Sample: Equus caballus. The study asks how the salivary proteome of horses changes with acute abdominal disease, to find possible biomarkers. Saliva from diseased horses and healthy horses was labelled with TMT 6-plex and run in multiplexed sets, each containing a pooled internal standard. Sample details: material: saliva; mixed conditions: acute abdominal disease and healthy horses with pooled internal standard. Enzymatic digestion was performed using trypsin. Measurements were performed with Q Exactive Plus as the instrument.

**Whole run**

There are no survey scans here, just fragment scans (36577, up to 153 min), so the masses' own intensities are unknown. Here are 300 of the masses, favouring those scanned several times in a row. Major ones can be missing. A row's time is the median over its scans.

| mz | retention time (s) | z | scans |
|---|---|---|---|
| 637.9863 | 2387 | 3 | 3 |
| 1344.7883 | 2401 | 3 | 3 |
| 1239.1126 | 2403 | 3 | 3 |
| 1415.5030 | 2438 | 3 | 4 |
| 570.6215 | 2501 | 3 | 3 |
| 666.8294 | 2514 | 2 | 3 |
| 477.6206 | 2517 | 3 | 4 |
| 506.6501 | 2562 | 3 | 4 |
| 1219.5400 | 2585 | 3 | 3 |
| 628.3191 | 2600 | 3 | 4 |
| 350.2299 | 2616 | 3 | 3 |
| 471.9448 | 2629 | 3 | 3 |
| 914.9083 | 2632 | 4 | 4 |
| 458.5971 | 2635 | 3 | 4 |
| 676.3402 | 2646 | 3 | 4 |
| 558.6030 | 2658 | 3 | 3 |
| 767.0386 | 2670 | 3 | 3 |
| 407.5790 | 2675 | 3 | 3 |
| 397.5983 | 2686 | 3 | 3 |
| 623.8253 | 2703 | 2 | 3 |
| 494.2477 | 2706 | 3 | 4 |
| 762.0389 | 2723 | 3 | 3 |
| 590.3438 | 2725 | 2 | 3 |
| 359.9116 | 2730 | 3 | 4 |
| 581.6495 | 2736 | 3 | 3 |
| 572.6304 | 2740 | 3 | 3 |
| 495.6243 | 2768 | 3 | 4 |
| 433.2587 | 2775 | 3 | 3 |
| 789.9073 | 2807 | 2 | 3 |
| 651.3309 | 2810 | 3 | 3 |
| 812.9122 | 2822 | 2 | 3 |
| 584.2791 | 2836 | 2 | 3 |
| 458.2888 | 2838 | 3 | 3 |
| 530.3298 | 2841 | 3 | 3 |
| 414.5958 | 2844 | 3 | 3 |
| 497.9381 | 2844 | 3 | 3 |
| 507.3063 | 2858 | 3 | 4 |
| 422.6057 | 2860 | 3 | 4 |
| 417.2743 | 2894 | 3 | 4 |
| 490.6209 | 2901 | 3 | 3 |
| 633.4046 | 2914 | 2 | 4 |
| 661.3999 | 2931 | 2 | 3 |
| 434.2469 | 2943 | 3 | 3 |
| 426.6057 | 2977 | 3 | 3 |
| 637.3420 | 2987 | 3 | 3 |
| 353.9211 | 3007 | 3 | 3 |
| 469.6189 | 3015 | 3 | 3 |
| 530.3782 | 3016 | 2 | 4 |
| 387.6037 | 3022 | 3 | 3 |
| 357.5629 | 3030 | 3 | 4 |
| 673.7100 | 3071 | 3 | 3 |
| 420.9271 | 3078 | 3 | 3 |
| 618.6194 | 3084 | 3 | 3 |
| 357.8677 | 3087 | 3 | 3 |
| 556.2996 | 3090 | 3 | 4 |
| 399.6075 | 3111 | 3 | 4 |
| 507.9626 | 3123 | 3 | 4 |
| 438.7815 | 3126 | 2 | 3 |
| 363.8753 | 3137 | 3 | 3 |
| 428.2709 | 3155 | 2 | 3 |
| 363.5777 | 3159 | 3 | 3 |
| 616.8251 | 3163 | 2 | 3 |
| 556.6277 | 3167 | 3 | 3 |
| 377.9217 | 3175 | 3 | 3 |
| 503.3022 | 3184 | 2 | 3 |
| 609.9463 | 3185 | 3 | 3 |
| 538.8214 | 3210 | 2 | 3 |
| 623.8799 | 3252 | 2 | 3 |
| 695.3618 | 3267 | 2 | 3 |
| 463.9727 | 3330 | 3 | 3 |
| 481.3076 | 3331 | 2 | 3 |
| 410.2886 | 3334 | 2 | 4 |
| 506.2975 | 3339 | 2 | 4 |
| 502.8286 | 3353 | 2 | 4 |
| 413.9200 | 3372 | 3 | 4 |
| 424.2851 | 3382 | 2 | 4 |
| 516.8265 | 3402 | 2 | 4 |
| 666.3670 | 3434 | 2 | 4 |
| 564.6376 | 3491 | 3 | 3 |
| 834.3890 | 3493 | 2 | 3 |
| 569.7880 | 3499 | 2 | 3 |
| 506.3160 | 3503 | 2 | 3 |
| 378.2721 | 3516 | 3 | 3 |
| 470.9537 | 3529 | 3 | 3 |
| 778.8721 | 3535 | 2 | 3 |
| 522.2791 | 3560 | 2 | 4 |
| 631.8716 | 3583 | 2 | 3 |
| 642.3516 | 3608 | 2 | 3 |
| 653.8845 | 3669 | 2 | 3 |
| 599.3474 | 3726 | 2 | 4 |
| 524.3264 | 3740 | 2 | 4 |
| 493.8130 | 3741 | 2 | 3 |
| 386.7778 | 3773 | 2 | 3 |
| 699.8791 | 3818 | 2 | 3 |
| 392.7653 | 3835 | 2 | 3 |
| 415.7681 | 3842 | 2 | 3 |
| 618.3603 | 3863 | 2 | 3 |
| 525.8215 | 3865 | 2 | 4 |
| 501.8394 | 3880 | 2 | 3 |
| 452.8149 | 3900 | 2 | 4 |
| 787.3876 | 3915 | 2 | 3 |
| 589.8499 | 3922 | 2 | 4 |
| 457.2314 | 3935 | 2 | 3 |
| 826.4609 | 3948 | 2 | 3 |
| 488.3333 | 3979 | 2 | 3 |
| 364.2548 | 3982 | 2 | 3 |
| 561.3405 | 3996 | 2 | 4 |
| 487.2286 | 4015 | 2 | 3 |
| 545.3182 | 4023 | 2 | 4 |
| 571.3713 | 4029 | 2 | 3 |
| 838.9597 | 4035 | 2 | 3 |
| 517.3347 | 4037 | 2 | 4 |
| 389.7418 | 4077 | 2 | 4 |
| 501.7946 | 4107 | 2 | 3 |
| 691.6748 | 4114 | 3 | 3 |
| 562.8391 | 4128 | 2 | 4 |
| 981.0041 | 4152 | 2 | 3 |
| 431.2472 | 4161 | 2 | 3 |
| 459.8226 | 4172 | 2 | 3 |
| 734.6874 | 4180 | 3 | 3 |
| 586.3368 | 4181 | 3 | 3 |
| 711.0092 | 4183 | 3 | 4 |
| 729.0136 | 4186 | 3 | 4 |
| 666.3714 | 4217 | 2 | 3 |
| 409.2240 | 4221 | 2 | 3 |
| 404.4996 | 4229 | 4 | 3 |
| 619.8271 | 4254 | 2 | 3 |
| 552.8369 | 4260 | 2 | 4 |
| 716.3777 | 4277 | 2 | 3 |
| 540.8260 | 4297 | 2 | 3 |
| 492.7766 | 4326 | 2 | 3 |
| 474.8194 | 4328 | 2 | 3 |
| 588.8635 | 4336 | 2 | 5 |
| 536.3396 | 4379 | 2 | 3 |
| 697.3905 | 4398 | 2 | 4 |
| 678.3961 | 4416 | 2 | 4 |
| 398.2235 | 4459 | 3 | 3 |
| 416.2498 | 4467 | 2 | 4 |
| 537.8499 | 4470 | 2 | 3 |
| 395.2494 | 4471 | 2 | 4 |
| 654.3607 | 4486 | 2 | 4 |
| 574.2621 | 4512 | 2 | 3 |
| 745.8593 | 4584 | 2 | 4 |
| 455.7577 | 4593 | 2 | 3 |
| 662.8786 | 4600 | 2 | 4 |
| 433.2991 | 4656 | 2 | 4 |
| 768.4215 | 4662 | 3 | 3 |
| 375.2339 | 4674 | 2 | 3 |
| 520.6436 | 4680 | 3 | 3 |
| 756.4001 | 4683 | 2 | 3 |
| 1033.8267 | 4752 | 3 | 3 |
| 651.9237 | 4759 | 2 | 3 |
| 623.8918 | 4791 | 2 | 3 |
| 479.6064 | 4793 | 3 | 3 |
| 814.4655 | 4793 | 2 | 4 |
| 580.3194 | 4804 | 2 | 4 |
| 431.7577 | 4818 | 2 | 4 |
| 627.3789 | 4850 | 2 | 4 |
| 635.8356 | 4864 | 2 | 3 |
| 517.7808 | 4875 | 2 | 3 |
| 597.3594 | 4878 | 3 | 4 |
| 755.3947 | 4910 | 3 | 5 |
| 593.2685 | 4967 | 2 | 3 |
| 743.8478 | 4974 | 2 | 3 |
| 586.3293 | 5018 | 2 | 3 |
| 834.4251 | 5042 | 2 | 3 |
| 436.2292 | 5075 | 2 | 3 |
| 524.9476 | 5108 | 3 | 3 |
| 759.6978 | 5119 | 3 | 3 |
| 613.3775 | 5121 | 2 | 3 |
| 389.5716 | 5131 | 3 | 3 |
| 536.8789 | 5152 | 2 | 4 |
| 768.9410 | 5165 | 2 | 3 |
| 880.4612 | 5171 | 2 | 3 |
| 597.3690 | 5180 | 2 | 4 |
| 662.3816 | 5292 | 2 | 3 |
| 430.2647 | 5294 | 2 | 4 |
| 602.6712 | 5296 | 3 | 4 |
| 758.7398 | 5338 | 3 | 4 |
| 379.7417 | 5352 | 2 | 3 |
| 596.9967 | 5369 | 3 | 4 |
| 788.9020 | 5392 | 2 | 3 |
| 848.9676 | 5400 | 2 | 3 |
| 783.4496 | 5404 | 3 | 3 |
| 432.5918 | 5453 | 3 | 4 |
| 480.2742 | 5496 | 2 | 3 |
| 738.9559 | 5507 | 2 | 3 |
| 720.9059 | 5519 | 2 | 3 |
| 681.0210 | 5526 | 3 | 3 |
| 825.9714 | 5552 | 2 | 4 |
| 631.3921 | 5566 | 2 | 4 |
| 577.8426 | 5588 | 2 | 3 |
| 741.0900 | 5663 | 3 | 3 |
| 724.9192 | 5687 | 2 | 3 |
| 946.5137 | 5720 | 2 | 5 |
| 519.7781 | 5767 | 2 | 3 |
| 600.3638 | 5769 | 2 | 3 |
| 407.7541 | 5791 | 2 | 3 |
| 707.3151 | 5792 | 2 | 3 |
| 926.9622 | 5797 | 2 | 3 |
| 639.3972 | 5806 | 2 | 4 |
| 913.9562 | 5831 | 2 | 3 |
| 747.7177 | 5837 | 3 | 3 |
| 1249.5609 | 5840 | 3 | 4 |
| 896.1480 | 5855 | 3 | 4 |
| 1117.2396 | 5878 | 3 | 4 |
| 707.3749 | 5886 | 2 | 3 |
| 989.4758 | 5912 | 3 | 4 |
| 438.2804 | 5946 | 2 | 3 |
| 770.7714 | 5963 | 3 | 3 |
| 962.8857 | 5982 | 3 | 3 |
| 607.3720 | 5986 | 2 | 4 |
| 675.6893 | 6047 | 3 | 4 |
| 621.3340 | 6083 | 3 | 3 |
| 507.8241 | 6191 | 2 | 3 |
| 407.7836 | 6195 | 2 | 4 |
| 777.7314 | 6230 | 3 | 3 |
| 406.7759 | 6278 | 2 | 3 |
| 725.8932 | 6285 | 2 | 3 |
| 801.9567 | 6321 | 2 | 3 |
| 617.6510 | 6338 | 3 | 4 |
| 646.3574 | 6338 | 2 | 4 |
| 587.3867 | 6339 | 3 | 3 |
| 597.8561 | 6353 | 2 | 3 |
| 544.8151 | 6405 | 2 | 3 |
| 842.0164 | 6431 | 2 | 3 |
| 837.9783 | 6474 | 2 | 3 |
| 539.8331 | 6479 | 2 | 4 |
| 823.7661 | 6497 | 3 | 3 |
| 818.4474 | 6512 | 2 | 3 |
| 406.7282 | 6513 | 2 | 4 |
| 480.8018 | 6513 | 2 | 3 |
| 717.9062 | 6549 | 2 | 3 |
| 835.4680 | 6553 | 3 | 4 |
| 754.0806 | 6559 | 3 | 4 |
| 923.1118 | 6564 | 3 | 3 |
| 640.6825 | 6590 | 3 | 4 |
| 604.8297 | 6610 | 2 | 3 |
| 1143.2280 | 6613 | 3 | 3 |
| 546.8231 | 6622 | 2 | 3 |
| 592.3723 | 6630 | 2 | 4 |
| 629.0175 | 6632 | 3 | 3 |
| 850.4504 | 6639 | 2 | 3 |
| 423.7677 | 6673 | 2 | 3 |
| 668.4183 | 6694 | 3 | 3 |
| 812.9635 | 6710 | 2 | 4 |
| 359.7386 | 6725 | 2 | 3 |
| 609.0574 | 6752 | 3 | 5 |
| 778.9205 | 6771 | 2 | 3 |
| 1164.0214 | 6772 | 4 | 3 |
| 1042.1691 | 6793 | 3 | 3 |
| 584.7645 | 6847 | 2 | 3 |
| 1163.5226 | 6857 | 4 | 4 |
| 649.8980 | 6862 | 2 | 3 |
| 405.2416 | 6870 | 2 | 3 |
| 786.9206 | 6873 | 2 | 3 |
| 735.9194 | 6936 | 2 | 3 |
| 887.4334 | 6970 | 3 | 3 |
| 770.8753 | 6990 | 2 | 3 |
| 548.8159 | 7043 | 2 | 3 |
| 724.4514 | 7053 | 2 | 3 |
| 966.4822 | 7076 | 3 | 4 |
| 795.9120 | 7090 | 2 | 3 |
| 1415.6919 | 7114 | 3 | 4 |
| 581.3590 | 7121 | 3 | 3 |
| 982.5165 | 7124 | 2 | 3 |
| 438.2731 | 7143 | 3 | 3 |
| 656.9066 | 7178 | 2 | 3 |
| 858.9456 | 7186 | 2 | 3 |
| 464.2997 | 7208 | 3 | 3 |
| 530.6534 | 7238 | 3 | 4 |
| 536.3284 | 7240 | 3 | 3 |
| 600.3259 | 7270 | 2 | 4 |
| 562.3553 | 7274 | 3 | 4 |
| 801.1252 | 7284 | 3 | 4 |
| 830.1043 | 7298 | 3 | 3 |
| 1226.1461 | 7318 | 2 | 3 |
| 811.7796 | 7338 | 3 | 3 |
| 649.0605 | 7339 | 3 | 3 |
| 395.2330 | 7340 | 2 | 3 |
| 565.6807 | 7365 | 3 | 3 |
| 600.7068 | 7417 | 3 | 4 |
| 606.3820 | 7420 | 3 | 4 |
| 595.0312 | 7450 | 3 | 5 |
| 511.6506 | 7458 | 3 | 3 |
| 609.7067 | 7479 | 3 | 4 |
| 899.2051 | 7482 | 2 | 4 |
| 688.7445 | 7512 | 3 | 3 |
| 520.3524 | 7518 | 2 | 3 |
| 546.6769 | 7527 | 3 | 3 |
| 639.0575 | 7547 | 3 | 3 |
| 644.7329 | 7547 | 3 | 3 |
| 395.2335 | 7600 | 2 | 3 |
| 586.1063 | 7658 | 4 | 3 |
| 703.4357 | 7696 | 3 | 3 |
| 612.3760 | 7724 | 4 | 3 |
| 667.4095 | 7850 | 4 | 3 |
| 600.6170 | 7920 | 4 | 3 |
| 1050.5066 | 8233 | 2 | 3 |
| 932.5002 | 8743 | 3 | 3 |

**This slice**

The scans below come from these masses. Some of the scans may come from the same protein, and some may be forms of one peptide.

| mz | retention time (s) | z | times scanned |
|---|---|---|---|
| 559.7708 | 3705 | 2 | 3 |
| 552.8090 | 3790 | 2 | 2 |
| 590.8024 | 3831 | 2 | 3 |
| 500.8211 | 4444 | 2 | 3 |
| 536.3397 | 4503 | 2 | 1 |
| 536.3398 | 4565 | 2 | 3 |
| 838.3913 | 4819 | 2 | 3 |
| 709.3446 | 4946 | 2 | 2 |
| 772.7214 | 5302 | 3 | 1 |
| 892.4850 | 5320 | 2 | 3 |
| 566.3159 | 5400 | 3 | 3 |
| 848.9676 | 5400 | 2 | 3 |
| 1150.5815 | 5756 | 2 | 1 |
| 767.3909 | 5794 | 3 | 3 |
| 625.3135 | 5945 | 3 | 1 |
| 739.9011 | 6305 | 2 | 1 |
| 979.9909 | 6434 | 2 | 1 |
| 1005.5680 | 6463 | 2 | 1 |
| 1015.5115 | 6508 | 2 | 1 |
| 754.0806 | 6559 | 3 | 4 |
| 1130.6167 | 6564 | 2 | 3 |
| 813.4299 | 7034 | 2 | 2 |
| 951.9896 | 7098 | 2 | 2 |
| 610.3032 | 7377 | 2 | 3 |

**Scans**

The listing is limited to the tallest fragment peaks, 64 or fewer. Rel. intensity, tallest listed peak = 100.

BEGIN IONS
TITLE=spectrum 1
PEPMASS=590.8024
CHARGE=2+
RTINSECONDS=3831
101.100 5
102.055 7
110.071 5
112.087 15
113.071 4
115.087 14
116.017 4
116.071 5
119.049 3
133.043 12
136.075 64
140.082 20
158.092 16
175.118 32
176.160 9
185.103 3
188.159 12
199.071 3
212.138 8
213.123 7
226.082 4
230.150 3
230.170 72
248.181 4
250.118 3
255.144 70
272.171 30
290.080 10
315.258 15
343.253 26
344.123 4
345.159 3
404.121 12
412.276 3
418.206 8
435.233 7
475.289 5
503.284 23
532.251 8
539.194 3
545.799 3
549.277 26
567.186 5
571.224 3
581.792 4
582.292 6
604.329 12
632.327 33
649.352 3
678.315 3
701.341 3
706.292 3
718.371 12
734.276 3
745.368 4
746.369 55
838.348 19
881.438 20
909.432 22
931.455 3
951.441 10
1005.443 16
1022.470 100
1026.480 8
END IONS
Annotation:
y1+: 175.12
y2+: 272.17
y3+: 435.23
y4+: 549.28
y5+: 678.32
y6+: 838.35
b1+: 343.25
b2+: 503.28
b3+: 632.33
b4+: 746.37
b5+: 909.43
y1-NH3+: 158.09
y2-NH3+: 255.14
y3-NH3+: 418.21
y4-NH3+: 532.25
a1+: 315.26
a2+: 475.29
a3+: 604.33
a4+: 718.37
a5+: 881.44
parent-H2O++: 581.79
parent-NH3++: 582.29
internal C[+57.0215]E: 290.08
internal C[+57.0215]EN: 404.12
internal C[+57.0215]ENY: 567.19
E immonium: 102.06
R-NH3 immonium: 112.09
C(cam) immonium: 133.04
Y immonium: 136.08
intact tag: 230.17
Suggested sequence: [+229.1629]-LC[+57.0215]ENYPR, confident
Protein: Prolactin-inducible protein homolog (PIP, F6V6R7)

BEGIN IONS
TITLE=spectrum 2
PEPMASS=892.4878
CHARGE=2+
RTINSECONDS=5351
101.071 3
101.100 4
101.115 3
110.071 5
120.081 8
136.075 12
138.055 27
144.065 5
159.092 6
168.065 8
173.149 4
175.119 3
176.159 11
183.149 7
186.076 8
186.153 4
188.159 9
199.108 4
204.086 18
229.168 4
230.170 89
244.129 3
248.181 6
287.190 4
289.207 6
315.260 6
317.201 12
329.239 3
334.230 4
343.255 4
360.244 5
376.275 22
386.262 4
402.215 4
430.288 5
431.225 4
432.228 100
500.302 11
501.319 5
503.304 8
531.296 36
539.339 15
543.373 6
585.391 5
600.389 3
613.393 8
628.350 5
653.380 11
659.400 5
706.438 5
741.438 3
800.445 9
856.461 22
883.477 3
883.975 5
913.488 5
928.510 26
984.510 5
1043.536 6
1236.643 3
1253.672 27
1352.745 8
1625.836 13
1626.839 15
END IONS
Annotation:
y1+: 376.28
y2+: 539.34
y3+: 653.38
y4+: 800.45
y6+: 928.51
y7+: 1043.54
y9+: 1253.67
y10+: 1352.75
b1+: 317.20
b2+: 432.23
b3+: 531.30
b4+: 628.35
b5+: 741.44
b6+: 856.46
b7+: 913.49
b8+: 984.51
y9-NH3+: 1236.64
a1+: 289.21
a3+: 503.30
parent-H2O++: 883.48
parent-NH3++: 883.98
F immonium: 120.08
Y immonium: 136.08
intact tag: 230.17
Suggested sequence: [+229.1629]-SDVPIDGAFNYK[+229.1629], confident
Protein: Prolactin-inducible protein homolog (PIP, F6V6R7)

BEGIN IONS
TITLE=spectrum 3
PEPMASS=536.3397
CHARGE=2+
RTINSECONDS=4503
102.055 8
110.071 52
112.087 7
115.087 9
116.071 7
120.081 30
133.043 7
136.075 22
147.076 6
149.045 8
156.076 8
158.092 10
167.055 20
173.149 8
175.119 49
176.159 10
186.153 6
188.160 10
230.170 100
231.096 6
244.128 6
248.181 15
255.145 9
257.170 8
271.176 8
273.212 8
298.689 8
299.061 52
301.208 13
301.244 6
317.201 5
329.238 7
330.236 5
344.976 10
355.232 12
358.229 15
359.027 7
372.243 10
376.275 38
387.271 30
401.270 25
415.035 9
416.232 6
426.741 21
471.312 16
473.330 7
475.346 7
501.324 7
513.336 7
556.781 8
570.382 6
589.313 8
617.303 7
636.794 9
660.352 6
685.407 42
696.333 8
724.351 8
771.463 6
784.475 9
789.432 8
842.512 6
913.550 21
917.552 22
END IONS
Annotation:
y1+: 175.12
y3+: 387.27
y7+: 771.46
b1+: 301.21
b2+: 372.24
b3+: 471.31
b4+: 570.38
b5+: 685.41
b6+: 784.48
y1-NH3+: 158.09
y2-NH3+: 271.18
a1+: 273.21
R-NH3 immonium: 112.09
intact tag: 230.17
Suggested sequence: [+229.1629]-AAVVDVIR, confident
Protein: Prolactin-inducible protein homolog (PIP, F6V6R7)

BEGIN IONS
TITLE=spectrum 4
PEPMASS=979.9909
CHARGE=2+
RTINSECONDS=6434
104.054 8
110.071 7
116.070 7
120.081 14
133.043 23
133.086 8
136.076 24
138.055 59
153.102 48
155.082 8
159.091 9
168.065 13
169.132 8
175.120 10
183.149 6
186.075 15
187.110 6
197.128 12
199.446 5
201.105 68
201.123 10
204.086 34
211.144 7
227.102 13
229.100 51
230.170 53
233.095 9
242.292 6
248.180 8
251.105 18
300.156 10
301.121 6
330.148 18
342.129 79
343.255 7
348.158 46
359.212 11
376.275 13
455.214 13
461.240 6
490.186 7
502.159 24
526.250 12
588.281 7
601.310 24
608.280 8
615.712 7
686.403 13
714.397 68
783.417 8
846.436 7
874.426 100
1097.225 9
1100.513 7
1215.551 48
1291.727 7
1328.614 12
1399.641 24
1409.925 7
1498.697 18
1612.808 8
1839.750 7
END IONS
Annotation:
y2+: 251.11
y3+: 348.16
y4+: 461.24
b1+: 359.21
b3+: 601.31
b4+: 714.40
b5+: 874.43
b7+: 1100.51
b8+: 1215.55
b9+: 1328.61
y2-H2O+: 233.10
y3-H2O+: 330.15
a4+: 686.40
a5+: 846.44
internal DLA: 300.16
internal PED: 342.13
internal PEDL: 455.21
internal C[+57.0215]PED: 502.16
internal PEDLA: 526.25
M immonium: 104.05
C(cam) immonium: 133.04
intact tag: 230.17
Suggested sequence: [+229.1629]-EQNIC[+57.0215]PEDLAVIPMT, confident
Protein: Prolactin-inducible protein homolog (PIP, F6V6R7)

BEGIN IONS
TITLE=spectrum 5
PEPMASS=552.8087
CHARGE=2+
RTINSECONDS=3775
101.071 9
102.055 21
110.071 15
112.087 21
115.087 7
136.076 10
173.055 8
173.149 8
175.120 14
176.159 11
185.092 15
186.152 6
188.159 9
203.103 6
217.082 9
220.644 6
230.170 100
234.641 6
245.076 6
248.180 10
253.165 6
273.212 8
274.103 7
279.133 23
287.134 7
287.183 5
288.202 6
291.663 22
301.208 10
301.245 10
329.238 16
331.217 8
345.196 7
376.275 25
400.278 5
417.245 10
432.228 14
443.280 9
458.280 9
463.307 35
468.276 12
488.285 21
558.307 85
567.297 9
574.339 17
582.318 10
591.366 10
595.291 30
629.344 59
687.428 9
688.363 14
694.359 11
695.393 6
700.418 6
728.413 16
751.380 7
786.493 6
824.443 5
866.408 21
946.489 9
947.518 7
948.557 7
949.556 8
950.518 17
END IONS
Annotation: nothing assigned
Suggested sequence: unassigned

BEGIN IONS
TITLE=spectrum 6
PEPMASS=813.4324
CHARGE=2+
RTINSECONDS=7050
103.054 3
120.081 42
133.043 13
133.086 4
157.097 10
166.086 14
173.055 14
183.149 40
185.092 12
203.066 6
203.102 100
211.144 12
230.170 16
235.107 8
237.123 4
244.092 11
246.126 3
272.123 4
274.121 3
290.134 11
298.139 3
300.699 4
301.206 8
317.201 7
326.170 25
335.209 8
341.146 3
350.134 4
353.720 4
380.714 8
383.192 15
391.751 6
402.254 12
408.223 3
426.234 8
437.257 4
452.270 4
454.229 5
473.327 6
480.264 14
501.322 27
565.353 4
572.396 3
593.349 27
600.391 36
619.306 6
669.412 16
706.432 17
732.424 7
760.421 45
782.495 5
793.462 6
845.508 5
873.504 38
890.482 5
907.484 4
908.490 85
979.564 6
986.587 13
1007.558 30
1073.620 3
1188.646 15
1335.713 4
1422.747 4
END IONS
Annotation:
y1+: 166.09
y2+: 237.12
y6+: 619.31
b1+: 317.20
b2+: 480.26
b3+: 593.35
b4+: 706.43
b5+: 793.46
b6+: 908.49
b7+: 1007.56
b6-H2O+: 890.48
a2+: 452.27
a3+: 565.35
a7+: 979.56
internal DGA: 244.09
internal PID: 326.17
internal PIDG: 383.19
internal PIDGA: 454.23
F immonium: 120.08
intact tag: 230.17
Suggested sequence: [+229.1629]-SYLLSDVPIDGAF, confident
Protein: Prolactin-inducible protein homolog (PIP, F6V6R7)

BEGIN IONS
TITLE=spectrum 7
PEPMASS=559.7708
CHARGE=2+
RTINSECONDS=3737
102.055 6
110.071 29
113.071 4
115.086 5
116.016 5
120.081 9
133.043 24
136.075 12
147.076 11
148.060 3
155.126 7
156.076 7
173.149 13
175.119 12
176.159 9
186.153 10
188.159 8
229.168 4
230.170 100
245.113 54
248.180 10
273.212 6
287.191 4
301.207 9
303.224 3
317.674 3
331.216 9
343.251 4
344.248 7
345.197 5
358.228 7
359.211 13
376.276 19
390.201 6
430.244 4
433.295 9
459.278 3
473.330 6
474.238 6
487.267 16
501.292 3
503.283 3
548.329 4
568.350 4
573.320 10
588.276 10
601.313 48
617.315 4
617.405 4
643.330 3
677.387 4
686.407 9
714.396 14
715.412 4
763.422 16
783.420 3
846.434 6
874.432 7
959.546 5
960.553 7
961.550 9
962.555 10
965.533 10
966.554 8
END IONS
Compared with scan 4, this peptide measures about 840.44 Da lighter. The peaks in common include that scan's b1+, b3+, b4+ and b5+.
Annotation:
y1+: 148.06
y2+: 245.11
b1+: 359.21
b2+: 487.27
b3+: 601.31
b4+: 714.40
b5+: 874.43
a1+: 331.22
a2+: 459.28
a3+: 573.32
a5+: 846.43
E immonium: 102.06
C(cam) immonium: 133.04
intact tag: 230.17
Suggested sequence: [+229.1629]-EQNIC[+57.0215]PE, confident
Protein: Prolactin-inducible protein homolog (PIP, F6V6R7)

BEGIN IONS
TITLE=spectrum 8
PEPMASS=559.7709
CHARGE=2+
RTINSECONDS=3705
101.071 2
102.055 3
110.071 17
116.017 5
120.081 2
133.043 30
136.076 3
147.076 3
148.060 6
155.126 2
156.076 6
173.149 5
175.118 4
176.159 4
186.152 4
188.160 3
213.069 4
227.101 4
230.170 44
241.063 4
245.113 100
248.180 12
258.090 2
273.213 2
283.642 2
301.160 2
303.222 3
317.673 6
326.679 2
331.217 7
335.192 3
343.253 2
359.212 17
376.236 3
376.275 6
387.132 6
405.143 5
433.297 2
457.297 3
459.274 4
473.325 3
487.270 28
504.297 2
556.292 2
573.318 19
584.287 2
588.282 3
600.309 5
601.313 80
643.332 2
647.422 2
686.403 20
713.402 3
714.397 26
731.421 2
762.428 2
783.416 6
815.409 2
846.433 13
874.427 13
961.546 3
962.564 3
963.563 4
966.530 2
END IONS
Same precursor as scan 7. Shared peaks include scan 7's b1+, b2+, b3+, b4+, b5+, y1+ and y2+.
Annotation:
y1+: 148.06
y2+: 245.11
y3+: 405.14
b1+: 359.21
b2+: 487.27
b3+: 601.31
b4+: 714.40
b5+: 874.43
y2-H2O+: 227.10
y3-H2O+: 387.13
b3-NH3+: 584.29
a1+: 331.22
a2+: 459.27
a3+: 573.32
a4+: 686.40
a5+: 846.43
internal C[+57.0215]P: 258.09
Q immonium: 101.07
E immonium: 102.06
C(cam) immonium: 133.04
intact tag: 230.17
Suggested sequence: [+229.1629]-EQNIC[+57.0215]PE, confident
Protein: Prolactin-inducible protein homolog (PIP, F6V6R7)

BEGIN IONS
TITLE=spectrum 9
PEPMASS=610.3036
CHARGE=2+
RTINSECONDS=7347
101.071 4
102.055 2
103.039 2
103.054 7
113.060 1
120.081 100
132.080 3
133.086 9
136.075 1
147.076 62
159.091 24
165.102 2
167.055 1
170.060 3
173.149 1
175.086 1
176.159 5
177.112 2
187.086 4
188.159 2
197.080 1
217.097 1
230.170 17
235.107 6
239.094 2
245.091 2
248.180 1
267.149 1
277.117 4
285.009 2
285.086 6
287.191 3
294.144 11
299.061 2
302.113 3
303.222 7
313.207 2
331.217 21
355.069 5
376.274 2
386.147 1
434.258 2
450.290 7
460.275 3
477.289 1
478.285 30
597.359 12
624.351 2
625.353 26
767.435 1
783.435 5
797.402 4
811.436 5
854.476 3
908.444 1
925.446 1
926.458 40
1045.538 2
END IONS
Annotation:
y1+: 147.08
y2+: 294.14
b1+: 331.22
b2+: 478.29
b3+: 625.35
b4+: 811.44
b5+: 926.46
y2-NH3+: 277.12
b2-H2O+: 460.28
b5-H2O+: 908.44
a1+: 303.22
a2+: 450.29
a3+: 597.36
a4+: 783.44
internal WD: 302.11
Q immonium: 101.07
F immonium: 120.08
W immonium: 159.09
intact tag: 230.17
Suggested sequence: [+229.1629]-TFFWDFQ, confident
Protein: Prolactin-inducible protein homolog (PIP, F6V6R7)

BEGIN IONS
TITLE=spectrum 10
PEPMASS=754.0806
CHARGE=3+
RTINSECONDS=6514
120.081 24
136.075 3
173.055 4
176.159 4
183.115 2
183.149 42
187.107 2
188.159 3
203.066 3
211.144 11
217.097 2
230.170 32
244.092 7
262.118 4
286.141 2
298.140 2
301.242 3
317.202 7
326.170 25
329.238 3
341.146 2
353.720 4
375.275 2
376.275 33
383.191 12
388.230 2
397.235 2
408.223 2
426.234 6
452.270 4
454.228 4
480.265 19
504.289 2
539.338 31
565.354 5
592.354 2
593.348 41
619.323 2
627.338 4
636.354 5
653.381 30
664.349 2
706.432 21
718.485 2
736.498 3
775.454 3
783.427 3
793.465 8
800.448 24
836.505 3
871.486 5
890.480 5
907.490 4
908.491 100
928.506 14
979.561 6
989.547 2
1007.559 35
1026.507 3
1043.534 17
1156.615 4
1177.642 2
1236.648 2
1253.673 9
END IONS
Against scan 2, the neutral mass is about 476.26 Da heavier. Recurring here: scan 2's b1+, y1+, y2+, y3+, y4+, y6+, y7+ and y9+. Shifted by that mass: scan 2's b2+ to 908.49 (b6+ here), b3+ to 1007.56 (b7+ here).
Annotation:
y1+: 376.28
y2+: 539.34
y3+: 653.38
y4+: 800.45
y5+: 871.49
y6+: 928.51
y7+: 1043.53
y8+: 1156.62
y9+: 1253.67
y9++: 627.34
b1+: 317.20
b2+: 480.27
b3+: 593.35
b4+: 706.43
b5+: 793.47
b6+: 908.49
b7+: 1007.56
y3-NH3+: 636.35
y4-NH3+: 783.43
y7-NH3+: 1026.51
y9-NH3+: 1236.65
b5-H2O+: 775.45
b6-H2O+: 890.48
b7-H2O+: 989.55
a2+: 452.27
a3+: 565.35
a7+: 979.56
internal DG: 173.06
internal PI-CO: 183.15
internal SD: 203.07
internal PI: 211.14
internal DGA: 244.09
internal FN: 262.12
internal IDG: 286.14
internal PID: 326.17
internal PIDG: 383.19
internal PIDGA: 454.23
F immonium: 120.08
Y immonium: 136.08
intact tag: 230.17
Suggested sequence: [+229.1629]-SYLLSDVPIDGAFNYK[+229.1629], confident
Protein: Prolactin-inducible protein homolog (PIP, F6V6R7)

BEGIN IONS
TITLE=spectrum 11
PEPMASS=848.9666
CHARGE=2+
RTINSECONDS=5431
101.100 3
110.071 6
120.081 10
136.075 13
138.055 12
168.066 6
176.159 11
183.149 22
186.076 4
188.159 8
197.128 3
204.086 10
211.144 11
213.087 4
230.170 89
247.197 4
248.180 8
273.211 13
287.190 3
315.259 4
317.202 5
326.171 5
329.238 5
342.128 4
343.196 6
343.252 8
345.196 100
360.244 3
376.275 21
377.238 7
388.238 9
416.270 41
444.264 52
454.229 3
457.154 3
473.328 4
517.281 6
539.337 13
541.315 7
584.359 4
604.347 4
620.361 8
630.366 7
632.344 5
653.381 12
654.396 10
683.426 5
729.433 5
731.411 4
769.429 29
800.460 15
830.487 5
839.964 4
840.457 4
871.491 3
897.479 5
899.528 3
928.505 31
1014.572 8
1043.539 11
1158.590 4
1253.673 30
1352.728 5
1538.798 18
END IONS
Relative to scan 2, this peptide measures about 87.04 Da lighter. The peaks in common include that scan's y1+, y2+, y3+, y4+, y6+, y7+, y9+ and y10+. Moved by the same mass: scan 2's b3+ to 444.26 (b2+ here), b4+ to 541.32 (b3+ here), b5+ to 654.40 (b4+ here), b6+ to 769.43 (b5+ here), b8+ to 897.48 (b7+ here).
Annotation:
y1+: 376.28
y2+: 539.34
y3+: 653.38
y4+: 800.46
y5+: 871.49
y6+: 928.51
y7+: 1043.54
y9+: 1253.67
y10+: 1352.73
b1+: 345.20
b2+: 444.26
b3+: 541.32
b4+: 654.40
b5+: 769.43
b7+: 897.48
b9+: 1158.59
a1+: 317.20
a2+: 416.27
parent-H2O++: 839.96
parent-NH3++: 840.46
internal PI-CO: 183.15
internal VP: 197.13
internal PI: 211.14
internal PID: 326.17
internal PIDGA: 454.23
F immonium: 120.08
Y immonium: 136.08
intact tag: 230.17
Suggested sequence: [+229.1629]-DVPIDGAFNYK[+229.1629], confident
Protein: Prolactin-inducible protein homolog (PIP, F6V6R7)

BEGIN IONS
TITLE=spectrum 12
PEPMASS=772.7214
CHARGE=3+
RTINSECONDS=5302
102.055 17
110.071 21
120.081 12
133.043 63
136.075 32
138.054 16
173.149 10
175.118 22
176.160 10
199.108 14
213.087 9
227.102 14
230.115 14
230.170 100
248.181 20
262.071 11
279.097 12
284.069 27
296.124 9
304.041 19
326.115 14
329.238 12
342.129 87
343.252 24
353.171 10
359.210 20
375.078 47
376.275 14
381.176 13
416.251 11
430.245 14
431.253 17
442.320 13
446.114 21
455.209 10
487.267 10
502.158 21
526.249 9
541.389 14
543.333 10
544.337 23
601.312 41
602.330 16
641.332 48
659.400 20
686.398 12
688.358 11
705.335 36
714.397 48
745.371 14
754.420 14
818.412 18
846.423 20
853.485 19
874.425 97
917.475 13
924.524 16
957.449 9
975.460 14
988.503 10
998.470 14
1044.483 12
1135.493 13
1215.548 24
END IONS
Relative to scan 4, the neutral mass is about 357.18 Da heavier. The peaks in common include that scan's b1+, b3+, b4+, b5+ and b8+. Moved by the same mass: scan 4's y3+ to 705.34 (y6+ here), y4+ to 818.41 (y7+ here).
Annotation:
y1+: 175.12
y6+: 705.34
y6++: 353.17
y7+: 818.41
y8+: 917.48
b1+: 359.21
b2+: 487.27
b3+: 601.31
b4+: 714.40
b5+: 874.43
b8+: 1215.55
y6-CH4SO+: 641.33
y7-CH4SO+: 754.42
y8-CH4SO+: 853.49
y9-CH4SO+: 924.52
a4+: 686.40
internal PED: 342.13
internal PEDL: 455.21
internal C[+57.0215]PED: 502.16
internal PEDLA: 526.25
E immonium: 102.06
C(cam) immonium: 133.04
intact tag: 230.17
Suggested sequence: [+229.1629]-EQNIC[+57.0215]PEDLAVIPM[+15.9949]TANR, confident
Protein: Prolactin-inducible protein homolog (PIP, F6V6R7)

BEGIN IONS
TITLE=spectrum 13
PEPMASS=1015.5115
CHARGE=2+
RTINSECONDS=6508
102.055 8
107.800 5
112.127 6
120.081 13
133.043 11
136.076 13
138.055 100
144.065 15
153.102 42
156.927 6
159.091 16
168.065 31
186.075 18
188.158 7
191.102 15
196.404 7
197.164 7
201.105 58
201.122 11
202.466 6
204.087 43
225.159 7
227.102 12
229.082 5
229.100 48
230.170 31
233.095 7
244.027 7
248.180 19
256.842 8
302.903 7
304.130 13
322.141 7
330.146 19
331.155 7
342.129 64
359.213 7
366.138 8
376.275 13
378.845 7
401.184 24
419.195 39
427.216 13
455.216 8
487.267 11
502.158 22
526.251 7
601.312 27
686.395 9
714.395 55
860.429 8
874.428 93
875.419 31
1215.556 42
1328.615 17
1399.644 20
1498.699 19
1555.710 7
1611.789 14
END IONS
Relative to scan 4, this peptide measures about 71.04 Da heavier. The peaks in common include that scan's b1+, b3+, b4+, b5+, b8+ and b9+. Shifted by that mass: that scan's y2+ to 322.14 (y3+ here), y3+ to 419.20 (y4+ here).
Annotation:
y2+: 191.10
y3+: 322.14
y4+: 419.20
b1+: 359.21
b2+: 487.27
b3+: 601.31
b4+: 714.40
b5+: 874.43
b8+: 1215.56
b9+: 1328.62
y3-H2O+: 304.13
y4-H2O+: 401.18
internal PMT: 330.15
internal PED: 342.13
internal C[+57.0215]PED: 502.16
internal PEDLA: 526.25
E immonium: 102.06
C(cam) immonium: 133.04
intact tag: 230.17
Suggested sequence: [+229.1629]-EQNIC[+57.0215]PEDLAVIPMTA, confident
Protein: Prolactin-inducible protein homolog (PIP, F6V6R7)

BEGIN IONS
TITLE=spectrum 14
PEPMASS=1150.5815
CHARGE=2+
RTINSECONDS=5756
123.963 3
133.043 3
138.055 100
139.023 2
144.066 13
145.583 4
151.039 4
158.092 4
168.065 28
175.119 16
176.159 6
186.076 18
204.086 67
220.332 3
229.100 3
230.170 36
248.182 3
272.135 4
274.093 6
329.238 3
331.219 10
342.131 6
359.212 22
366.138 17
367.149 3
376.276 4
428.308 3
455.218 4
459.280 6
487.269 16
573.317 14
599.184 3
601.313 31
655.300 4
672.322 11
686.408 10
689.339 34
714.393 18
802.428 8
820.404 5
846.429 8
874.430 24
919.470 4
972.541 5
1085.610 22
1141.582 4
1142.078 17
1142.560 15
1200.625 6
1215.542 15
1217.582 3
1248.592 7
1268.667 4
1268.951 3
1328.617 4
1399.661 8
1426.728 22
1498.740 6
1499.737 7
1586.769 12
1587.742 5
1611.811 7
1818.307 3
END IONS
Relative to scan 12, the neutral mass is about 15.99 Da lighter. Shared peaks include scan 12's b1+, b2+, b3+, b4+, b5+, b8+ and y1+. Moved by the same mass: that scan's y6+ to 689.34, y7+ to 802.43.
Annotation:
y1+: 175.12
y6+: 689.34
y7+: 802.43
y9+: 972.54
y10+: 1085.61
y11+: 1200.63
y13+: 1426.73
y14+: 1586.77
b1+: 359.21
b2+: 487.27
b3+: 601.31
b4+: 714.39
b5+: 874.43
b8+: 1215.54
b9+: 1328.62
b10+: 1399.66
b11+: 1498.74
b12+: 1611.81
y1-NH3+: 158.09
y2-NH3+: 272.14
y6-NH3+: 672.32
a1+: 331.22
a2+: 459.28
a3+: 573.32
a5+: 846.43
parent-H2O++: 1141.58
parent-NH3++: 1142.08
internal PM: 229.10
internal PED: 342.13
C(cam) immonium: 133.04
intact tag: 230.17
b11+ 13C: 1499.74
Suggested sequence: [+229.1629]-EQNIC[+57.0215]PEDLAVIPMTANR, confident
Protein: Prolactin-inducible protein homolog (PIP, F6V6R7)

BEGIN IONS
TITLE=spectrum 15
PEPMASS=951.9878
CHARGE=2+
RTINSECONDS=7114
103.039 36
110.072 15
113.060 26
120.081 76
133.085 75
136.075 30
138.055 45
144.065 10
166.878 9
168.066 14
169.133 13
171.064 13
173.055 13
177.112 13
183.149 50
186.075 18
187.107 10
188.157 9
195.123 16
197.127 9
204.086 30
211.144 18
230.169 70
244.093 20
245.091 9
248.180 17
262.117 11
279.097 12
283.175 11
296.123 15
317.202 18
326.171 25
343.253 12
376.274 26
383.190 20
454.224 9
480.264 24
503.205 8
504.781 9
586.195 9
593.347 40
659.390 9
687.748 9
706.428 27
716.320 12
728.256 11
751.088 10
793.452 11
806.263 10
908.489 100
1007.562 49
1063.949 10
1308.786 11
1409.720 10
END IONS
Relative to scan 6, this peptide measures about 277.11 Da heavier. The peaks in common include scan 6's b1+, b2+, b3+, b4+, b5+, b6+ and b7+.
Annotation:
y2+: 296.12
b1+: 317.20
b2+: 480.26
b3+: 593.35
b4+: 706.43
b5+: 793.45
b6+: 908.49
b7+: 1007.56
y2-NH3+: 279.10
internal DGA: 244.09
internal PID: 326.17
internal PIDG: 383.19
F immonium: 120.08
Y immonium: 136.08
intact tag: 230.17
Suggested sequence: [+229.1629]-SYLLSDVPIDGAFNY, confident
Protein: Prolactin-inducible protein homolog (PIP, F6V6R7)

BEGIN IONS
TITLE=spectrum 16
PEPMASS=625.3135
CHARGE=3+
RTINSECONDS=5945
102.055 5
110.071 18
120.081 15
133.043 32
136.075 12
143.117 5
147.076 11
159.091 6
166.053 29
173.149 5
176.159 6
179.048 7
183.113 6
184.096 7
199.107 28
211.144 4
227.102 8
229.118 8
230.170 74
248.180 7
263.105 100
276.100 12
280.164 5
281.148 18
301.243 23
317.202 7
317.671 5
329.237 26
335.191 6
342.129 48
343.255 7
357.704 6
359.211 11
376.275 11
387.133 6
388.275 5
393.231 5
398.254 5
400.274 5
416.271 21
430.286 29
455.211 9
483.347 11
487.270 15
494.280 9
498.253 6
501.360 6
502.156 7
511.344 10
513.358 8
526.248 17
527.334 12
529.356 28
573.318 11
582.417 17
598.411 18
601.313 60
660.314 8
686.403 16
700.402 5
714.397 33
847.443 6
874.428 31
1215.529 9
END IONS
Against scan 12, the neutral mass is about 442.22 Da lighter. Shared peaks include scan 12's b1+, b2+, b3+, b4+ and b5+. Moved by the same mass: that scan's y6+ to 263.11 (y2+ here).
Annotation:
y1+: 166.05
y2+: 263.11
b1+: 359.21
b2+: 487.27
b3+: 601.31
b4+: 714.40
b5+: 874.43
y2-CH4SO+: 199.11
a3+: 573.32
a4+: 686.40
internal PED: 342.13
internal C[+57.0215]PE: 387.13
internal PEDL: 455.21
internal C[+57.0215]PED: 502.16
internal PEDLA: 526.25
E immonium: 102.06
C(cam) immonium: 133.04
intact tag: 230.17
Suggested sequence: [+229.1629]-EQNIC[+57.0215]PEDLAVIPM[+15.9949], confident
Protein: Prolactin-inducible protein homolog (PIP, F6V6R7)

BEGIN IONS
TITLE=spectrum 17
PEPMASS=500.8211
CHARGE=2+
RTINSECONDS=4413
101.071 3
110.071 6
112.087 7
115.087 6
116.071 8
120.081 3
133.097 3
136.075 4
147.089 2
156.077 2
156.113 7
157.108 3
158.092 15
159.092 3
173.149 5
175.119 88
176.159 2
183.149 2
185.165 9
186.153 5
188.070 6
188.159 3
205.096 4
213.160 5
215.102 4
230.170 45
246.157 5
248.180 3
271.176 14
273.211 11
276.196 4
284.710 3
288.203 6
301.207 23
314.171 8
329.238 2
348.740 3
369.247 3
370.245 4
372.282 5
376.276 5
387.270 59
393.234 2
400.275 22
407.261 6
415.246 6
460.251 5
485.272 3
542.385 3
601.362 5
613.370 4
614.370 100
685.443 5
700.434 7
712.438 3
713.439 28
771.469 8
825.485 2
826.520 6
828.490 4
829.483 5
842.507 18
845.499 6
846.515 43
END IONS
Compared with scan 3, this peptide measures about 71.04 Da lighter. The peaks in common include that scan's b1+, y1+ and y3+. Moved by the same mass: scan 3's b3+ to 400.28 (b2+ here), b5+ to 614.37 (b4+ here), b6+ to 713.44 (b5+ here), y7+ to 700.43 (y6+ here).
Annotation:
y1+: 175.12
y2+: 288.20
y3+: 387.27
y5+: 601.36
y6+: 700.43
b1+: 301.21
b2+: 400.28
b4+: 614.37
b5+: 713.44
b6+: 826.52
y1-H2O+: 157.11
y1-NH3+: 158.09
y2-NH3+: 271.18
y3-NH3+: 370.25
y4-NH3+: 485.27
a1+: 273.21
a2+: 372.28
a5+: 685.44
internal VI-CO: 185.17
internal VI: 213.16
internal VD: 215.10
internal VVD: 314.17
R-NH3 immonium: 112.09
intact tag: 230.17
Suggested sequence: [+229.1629]-AVVDVIR, probable
Protein: Prolactin-inducible protein homolog (PIP, F6V6R7)

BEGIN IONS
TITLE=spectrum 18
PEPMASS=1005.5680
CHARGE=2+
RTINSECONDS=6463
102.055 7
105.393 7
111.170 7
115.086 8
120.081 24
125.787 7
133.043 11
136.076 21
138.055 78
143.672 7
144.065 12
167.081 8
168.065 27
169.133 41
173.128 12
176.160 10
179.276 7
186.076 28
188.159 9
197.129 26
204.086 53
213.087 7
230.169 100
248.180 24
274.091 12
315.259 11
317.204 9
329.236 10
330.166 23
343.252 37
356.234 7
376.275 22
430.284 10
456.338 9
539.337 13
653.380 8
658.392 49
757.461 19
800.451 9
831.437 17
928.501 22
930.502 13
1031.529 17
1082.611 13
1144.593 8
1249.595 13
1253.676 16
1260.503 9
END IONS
Relative to scan 2, this peptide measures about 226.16 Da heavier. The peaks in common include scan 2's y1+, y2+, y3+, y4+, y6+ and y9+. Shifted by that mass: that scan's b2+ to 658.39 (b4+ here), b3+ to 757.46 (b5+ here), b6+ to 1082.61 (b8+ here).
Annotation:
y1+: 376.28
y2+: 539.34
y3+: 653.38
y4+: 800.45
y6+: 928.50
y9+: 1253.68
b1+: 343.25
b2+: 456.34
b4+: 658.39
b5+: 757.46
b8+: 1082.61
a1+: 315.26
F immonium: 120.08
Y immonium: 136.08
intact tag: 230.17
Suggested sequence: [+229.1629]-LLSDVPIDGAFNYK[+229.1629], confident
Protein: Prolactin-inducible protein homolog (PIP, F6V6R7)

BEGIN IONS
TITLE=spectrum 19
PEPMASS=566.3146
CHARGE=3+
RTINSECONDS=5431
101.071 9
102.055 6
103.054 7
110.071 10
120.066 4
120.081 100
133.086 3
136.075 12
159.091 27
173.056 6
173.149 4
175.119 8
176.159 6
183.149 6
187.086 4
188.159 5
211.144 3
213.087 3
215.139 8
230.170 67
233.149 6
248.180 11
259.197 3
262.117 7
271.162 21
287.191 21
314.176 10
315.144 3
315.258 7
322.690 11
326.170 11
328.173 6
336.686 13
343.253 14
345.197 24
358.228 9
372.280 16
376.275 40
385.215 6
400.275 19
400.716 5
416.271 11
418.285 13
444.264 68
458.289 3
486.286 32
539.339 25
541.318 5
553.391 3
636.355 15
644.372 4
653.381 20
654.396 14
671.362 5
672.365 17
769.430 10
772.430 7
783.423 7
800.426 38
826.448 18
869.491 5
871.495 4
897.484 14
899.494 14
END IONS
Same neutral mass as scan 11, in a different charge state and at about the same time. The peaks in common include scan 11's b2+, b3+, b4+, b5+, b7+, y1+, y2+ and y3+.
Annotation:
y1+: 376.28
y2+: 539.34
y3+: 653.38
b1+: 345.20
b2+: 444.26
b3+: 541.32
b4+: 654.40
b5+: 769.43
b6+: 826.45
b7+: 897.48
y3-NH3+: 636.36
y4-NH3+: 783.42
a2+: 416.27
a7+: 869.49
internal DG: 173.06
internal PI-CO: 183.15
internal PI: 211.14
internal FN: 262.12
internal PID: 326.17
F immonium: 120.08
Y immonium: 136.08
intact tag: 230.17
Suggested sequence: [+229.1629]-DVPIDGAFNYK[+229.1629], confident
Protein: Prolactin-inducible protein homolog (PIP, F6V6R7)

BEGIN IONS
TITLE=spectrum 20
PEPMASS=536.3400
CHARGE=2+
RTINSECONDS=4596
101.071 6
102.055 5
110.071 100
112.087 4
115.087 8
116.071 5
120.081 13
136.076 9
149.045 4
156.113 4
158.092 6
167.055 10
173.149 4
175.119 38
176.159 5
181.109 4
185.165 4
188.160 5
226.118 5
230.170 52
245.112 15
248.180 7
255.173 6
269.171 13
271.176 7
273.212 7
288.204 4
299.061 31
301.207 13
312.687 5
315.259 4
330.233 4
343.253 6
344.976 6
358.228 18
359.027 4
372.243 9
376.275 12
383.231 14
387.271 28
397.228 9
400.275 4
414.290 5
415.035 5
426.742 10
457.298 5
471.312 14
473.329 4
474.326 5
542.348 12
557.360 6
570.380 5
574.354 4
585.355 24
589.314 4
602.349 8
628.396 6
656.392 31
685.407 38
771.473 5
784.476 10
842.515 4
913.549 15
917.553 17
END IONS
The same precursor as scan 3, but 2 min later. Recurring here: that scan's b2+, b3+, b4+, b5+, b6+, y1+, y3+ and y7+.
Annotation:
y1+: 175.12
y2+: 288.20
y3+: 387.27
y7+: 771.47
b1+: 301.21
b2+: 372.24
b3+: 471.31
b4+: 570.38
b5+: 685.41
b6+: 784.48
y1-NH3+: 158.09
y2-NH3+: 271.18
a1+: 273.21
R-NH3 immonium: 112.09
intact tag: 230.17
Suggested sequence: [+229.1629]-AAVVDVIR, confident
Protein: Prolactin-inducible protein homolog (PIP, F6V6R7)

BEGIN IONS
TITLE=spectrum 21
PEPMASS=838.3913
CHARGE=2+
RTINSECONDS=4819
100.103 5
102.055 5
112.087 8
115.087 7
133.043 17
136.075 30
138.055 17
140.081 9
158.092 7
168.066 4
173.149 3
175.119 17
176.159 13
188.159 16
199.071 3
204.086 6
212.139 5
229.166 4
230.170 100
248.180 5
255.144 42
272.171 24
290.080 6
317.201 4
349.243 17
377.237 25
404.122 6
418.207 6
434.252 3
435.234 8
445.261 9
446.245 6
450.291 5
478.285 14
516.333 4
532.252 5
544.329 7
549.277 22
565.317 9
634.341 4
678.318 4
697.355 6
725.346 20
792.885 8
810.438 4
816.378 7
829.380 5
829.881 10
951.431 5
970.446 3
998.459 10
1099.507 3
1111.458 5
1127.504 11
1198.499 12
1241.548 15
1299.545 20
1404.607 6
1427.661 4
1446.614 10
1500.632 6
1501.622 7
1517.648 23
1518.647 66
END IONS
Against scan 1, the neutral mass is about 495.18 Da heavier. Shared peaks include that scan's y1+, y2+, y3+, y4+ and y5+. Moved by the same mass: scan 1's b2+ to 998.46 (b6+ here), b3+ to 1127.50 (b7+ here), b4+ to 1241.55 (b8+ here), b5+ to 1404.61 (b9+ here).
Annotation:
y1+: 175.12
y2+: 272.17
y3+: 435.23
y4+: 549.28
y5+: 678.32
y7+: 951.43
y8+: 1111.46
y9+: 1198.50
y10+: 1299.55
b1+: 377.24
b2+: 478.29
b3+: 565.32
b4+: 725.35
b6+: 998.46
b7+: 1127.50
b8+: 1241.55
b9+: 1404.61
y1-NH3+: 158.09
y2-NH3+: 255.14
y3-NH3+: 418.21
y4-NH3+: 532.25
a1+: 349.24
a2+: 450.29
a4+: 697.36
a7+: 1099.51
parent-H2O++: 829.38
parent-NH3++: 829.88
internal C[+57.0215]E: 290.08
internal C[+57.0215]EN: 404.12
E immonium: 102.06
R-NH3 immonium: 112.09
C(cam) immonium: 133.04
Y immonium: 136.08
intact tag: 230.17
Suggested sequence: [+229.1629]-FTSC[+57.0215]LC[+57.0215]ENYPR, confident
Protein: Prolactin-inducible protein homolog (PIP, F6V6R7)

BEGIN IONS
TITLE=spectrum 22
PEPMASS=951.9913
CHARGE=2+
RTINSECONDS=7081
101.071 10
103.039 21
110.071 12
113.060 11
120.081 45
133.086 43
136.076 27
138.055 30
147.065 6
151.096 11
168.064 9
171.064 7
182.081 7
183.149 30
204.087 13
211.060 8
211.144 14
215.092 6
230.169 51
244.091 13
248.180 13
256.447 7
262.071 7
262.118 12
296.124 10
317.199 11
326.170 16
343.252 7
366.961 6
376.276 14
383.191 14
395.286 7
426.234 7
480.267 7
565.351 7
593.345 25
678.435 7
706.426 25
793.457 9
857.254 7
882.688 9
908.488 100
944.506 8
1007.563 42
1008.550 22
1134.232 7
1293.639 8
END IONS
The same precursor as scan 15. Recurring here: scan 15's b1+, b2+, b3+, b4+, b5+, b6+, b7+ and y2+.
Annotation:
y1+: 182.08
y2+: 296.12
b1+: 317.20
b2+: 480.27
b3+: 593.35
b4+: 706.43
b5+: 793.46
b6+: 908.49
b7+: 1007.56
a3+: 565.35
a4+: 678.44
internal PI-CO: 183.15
internal PI: 211.14
internal DGA: 244.09
internal FN: 262.12
internal PID: 326.17
internal PIDG: 383.19
F immonium: 120.08
Y immonium: 136.08
intact tag: 230.17
Suggested sequence: [+229.1629]-SYLLSDVPIDGAFNY, confident
Protein: Prolactin-inducible protein homolog (PIP, F6V6R7)

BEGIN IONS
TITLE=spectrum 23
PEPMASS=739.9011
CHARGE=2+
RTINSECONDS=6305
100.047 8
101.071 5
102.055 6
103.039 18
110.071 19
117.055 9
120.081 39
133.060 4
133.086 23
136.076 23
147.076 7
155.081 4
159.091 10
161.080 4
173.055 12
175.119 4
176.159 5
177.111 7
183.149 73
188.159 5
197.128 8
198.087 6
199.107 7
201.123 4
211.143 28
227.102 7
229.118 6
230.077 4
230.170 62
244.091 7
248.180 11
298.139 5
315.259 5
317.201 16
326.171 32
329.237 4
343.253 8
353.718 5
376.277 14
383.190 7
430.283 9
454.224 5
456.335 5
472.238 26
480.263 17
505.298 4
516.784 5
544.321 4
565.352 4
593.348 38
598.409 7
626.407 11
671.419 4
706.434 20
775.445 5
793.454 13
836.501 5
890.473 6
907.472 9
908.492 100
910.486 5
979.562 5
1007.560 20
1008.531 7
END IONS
Compared with scan 6, the neutral mass is about 147.06 Da lighter. The peaks in common include that scan's b1+, b2+, b3+, b4+, b6+ and b7+. Shifted by that mass: that scan's y6+ to 472.24 (y5+ here).
Annotation:
y2+: 147.08
y5+: 472.24
b1+: 317.20
b2+: 480.26
b3+: 593.35
b4+: 706.43
b6+: 908.49
b7+: 1007.56
y3-H2O+: 244.09
y5-H2O+: 454.22
b5-H2O+: 775.45
b6-H2O+: 890.47
a3+: 565.35
a7+: 979.56
internal PID: 326.17
internal PIDG: 383.19
Y immonium: 136.08
intact tag: 230.17
Suggested sequence: [+229.1629]-SYLLSDVPIDGA, confident
Protein: Prolactin-inducible protein homolog (PIP, F6V6R7)

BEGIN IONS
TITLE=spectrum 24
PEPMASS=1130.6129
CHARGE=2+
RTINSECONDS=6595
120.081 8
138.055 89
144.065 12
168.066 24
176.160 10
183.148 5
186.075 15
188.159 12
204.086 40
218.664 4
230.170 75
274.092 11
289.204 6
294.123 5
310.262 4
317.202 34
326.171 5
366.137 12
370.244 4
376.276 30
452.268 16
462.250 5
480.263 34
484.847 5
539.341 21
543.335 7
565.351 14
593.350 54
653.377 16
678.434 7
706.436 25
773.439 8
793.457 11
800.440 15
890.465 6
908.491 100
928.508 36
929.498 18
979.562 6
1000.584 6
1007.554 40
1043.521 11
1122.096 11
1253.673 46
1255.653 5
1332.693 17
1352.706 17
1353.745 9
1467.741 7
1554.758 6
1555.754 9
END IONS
The same neutral mass as scan 10, at another charge. Recurring here: that scan's b7+, y1+, y2+, y3+, y4+, y6+, y7+ and y9+.
Annotation:
y1+: 376.28
y2+: 539.34
y3+: 653.38
y4+: 800.44
y6+: 928.51
y7+: 1043.52
y9+: 1253.67
y11+: 1467.74
b1+: 317.20
b2+: 480.26
b3+: 593.35
b4+: 706.44
b5+: 793.46
b6+: 908.49
b7+: 1007.55
b2-H2O+: 462.25
b6-H2O+: 890.47
a1+: 289.20
a2+: 452.27
a3+: 565.35
a4+: 678.43
a7+: 979.56
parent-NH3++: 1122.10
internal PID: 326.17
F immonium: 120.08
intact tag: 230.17
Suggested sequence: [+229.1629]-SYLLSDVPIDGAFNYK[+229.1629], confident
Protein: Prolactin-inducible protein homolog (PIP, F6V6R7)

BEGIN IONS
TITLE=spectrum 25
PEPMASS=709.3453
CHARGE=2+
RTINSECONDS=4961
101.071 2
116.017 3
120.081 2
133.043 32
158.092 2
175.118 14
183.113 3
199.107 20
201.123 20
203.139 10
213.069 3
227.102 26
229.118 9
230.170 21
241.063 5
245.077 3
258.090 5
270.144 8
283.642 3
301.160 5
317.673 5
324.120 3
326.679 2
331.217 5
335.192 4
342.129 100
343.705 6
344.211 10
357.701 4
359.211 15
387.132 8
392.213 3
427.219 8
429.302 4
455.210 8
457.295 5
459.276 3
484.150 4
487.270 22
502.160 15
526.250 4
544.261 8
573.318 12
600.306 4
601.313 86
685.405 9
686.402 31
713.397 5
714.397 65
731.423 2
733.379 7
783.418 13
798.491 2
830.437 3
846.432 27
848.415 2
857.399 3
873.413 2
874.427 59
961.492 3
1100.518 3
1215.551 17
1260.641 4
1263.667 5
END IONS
Against scan 8, this peptide measures about 299.15 Da heavier. Recurring here: scan 8's b1+, b2+, b3+, b4+ and b5+. Moved by the same mass: scan 8's y2+ to 544.26 (y5+ here).
Annotation:
y2+: 203.14
y5+: 544.26
b1+: 359.21
b2+: 487.27
b3+: 601.31
b4+: 714.40
b5+: 874.43
b7+: 1100.52
b8+: 1215.55
y5-H2O+: 526.25
b5-NH3+: 857.40
a1+: 331.22
a2+: 459.28
a3+: 573.32
a4+: 686.40
a5+: 846.43
internal PED-H2O: 324.12
internal PED: 342.13
internal C[+57.0215]PE: 387.13
internal PEDL: 455.21
internal C[+57.0215]PED: 502.16
Q immonium: 101.07
C(cam) immonium: 133.04
intact tag: 230.17
Suggested sequence: [+229.1629]-EQNIC[+57.0215]PEDLA, confident
Protein: Prolactin-inducible protein homolog (PIP, F6V6R7)

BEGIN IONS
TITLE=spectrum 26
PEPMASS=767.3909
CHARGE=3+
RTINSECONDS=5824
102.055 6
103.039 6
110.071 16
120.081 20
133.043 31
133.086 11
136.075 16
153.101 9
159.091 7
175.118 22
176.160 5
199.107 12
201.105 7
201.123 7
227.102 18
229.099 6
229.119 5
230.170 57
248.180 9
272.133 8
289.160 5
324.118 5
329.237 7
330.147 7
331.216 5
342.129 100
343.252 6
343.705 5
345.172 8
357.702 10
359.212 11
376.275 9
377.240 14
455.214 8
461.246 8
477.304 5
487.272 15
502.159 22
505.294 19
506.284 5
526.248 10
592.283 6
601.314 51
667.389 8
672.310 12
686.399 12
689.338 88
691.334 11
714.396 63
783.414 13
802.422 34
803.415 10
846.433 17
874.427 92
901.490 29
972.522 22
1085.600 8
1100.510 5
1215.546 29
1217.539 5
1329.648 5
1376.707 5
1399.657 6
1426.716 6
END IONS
Same neutral mass as scan 14, at another charge. Shared peaks include that scan's b8+, b10+, y1+, y6+, y7+, y9+, y10+ and y13+.
Annotation:
y1+: 175.12
y2+: 289.16
y4+: 461.25
y5+: 592.28
y6+: 689.34
y6++: 345.17
y7+: 802.42
y8+: 901.49
y9+: 972.52
y10+: 1085.60
y13+: 1426.72
b1+: 359.21
b2+: 487.27
b3+: 601.31
b4+: 714.40
b5+: 874.43
b7+: 1100.51
b8+: 1215.55
b10+: 1399.66
y2-NH3+: 272.13
y6-NH3+: 672.31
a1+: 331.22
a4+: 686.40
a5+: 846.43
internal PE-CO: 199.11
internal PM-CO: 201.11
internal DL-CO: 201.12
internal PE: 227.10
internal PM: 229.10
internal DL: 229.12
internal PED-H2O: 324.12
internal PMT: 330.15
internal PED: 342.13
internal PEDL: 455.21
internal C[+57.0215]PED: 502.16
internal PEDLA: 526.25
E immonium: 102.06
C(cam) immonium: 133.04
intact tag: 230.17
Suggested sequence: [+229.1629]-EQNIC[+57.0215]PEDLAVIPMTANR, confident
Protein: Prolactin-inducible protein homolog (PIP, F6V6R7)

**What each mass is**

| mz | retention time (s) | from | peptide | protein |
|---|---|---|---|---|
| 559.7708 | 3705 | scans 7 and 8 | [+229.1629]-EQNIC[+57.0215]PE | PIP |
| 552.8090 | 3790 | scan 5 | unlabelled | - |
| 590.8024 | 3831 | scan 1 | [+229.1629]-LC[+57.0215]ENYPR | PIP |
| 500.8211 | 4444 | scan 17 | [+229.1629]-AVVDVIR | PIP |
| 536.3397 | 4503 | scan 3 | [+229.1629]-AAVVDVIR | PIP |
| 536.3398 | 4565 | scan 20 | [+229.1629]-AAVVDVIR | PIP |
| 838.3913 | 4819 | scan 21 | [+229.1629]-FTSC[+57.0215]LC[+57.0215]ENYPR | PIP |
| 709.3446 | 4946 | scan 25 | [+229.1629]-EQNIC[+57.0215]PEDLA | PIP |
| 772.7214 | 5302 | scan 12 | [+229.1629]-EQNIC[+57.0215]PEDLAVIPM[+15.9949]TANR | PIP |
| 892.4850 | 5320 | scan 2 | [+229.1629]-SDVPIDGAFNYK[+229.1629] | PIP |
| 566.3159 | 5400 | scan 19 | [+229.1629]-DVPIDGAFNYK[+229.1629] | PIP |
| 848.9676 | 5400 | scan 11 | [+229.1629]-DVPIDGAFNYK[+229.1629] | PIP |
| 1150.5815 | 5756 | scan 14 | [+229.1629]-EQNIC[+57.0215]PEDLAVIPMTANR | PIP |
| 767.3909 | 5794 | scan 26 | [+229.1629]-EQNIC[+57.0215]PEDLAVIPMTANR | PIP |
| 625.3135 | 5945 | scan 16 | [+229.1629]-EQNIC[+57.0215]PEDLAVIPM[+15.9949] | PIP |
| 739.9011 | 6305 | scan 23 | [+229.1629]-SYLLSDVPIDGA | PIP |
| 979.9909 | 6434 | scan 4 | [+229.1629]-EQNIC[+57.0215]PEDLAVIPMT | PIP |
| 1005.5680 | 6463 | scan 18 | [+229.1629]-LLSDVPIDGAFNYK[+229.1629] | PIP |
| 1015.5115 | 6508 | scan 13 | [+229.1629]-EQNIC[+57.0215]PEDLAVIPMTA | PIP |
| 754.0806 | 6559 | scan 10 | [+229.1629]-SYLLSDVPIDGAFNYK[+229.1629] | PIP |
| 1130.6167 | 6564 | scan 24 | [+229.1629]-SYLLSDVPIDGAFNYK[+229.1629] | PIP |
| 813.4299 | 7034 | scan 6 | [+229.1629]-SYLLSDVPIDGAF | PIP |
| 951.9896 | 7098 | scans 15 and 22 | [+229.1629]-SYLLSDVPIDGAFNY | PIP |
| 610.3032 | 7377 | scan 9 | [+229.1629]-TFFWDFQ | PIP |

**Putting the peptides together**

- Scans 1, 2, 3, 4, 6, 7, 8, 9, 10, 11, 12, 13, 14, 15, 16, 17, 18, 19, 20, 21, 22, 23, 24, 25 and 26: 18 peptides of Prolactin-inducible protein homolog (PIP, F6V6R7). These scans cover residues 70-103 and 111-136 of its 146 residues.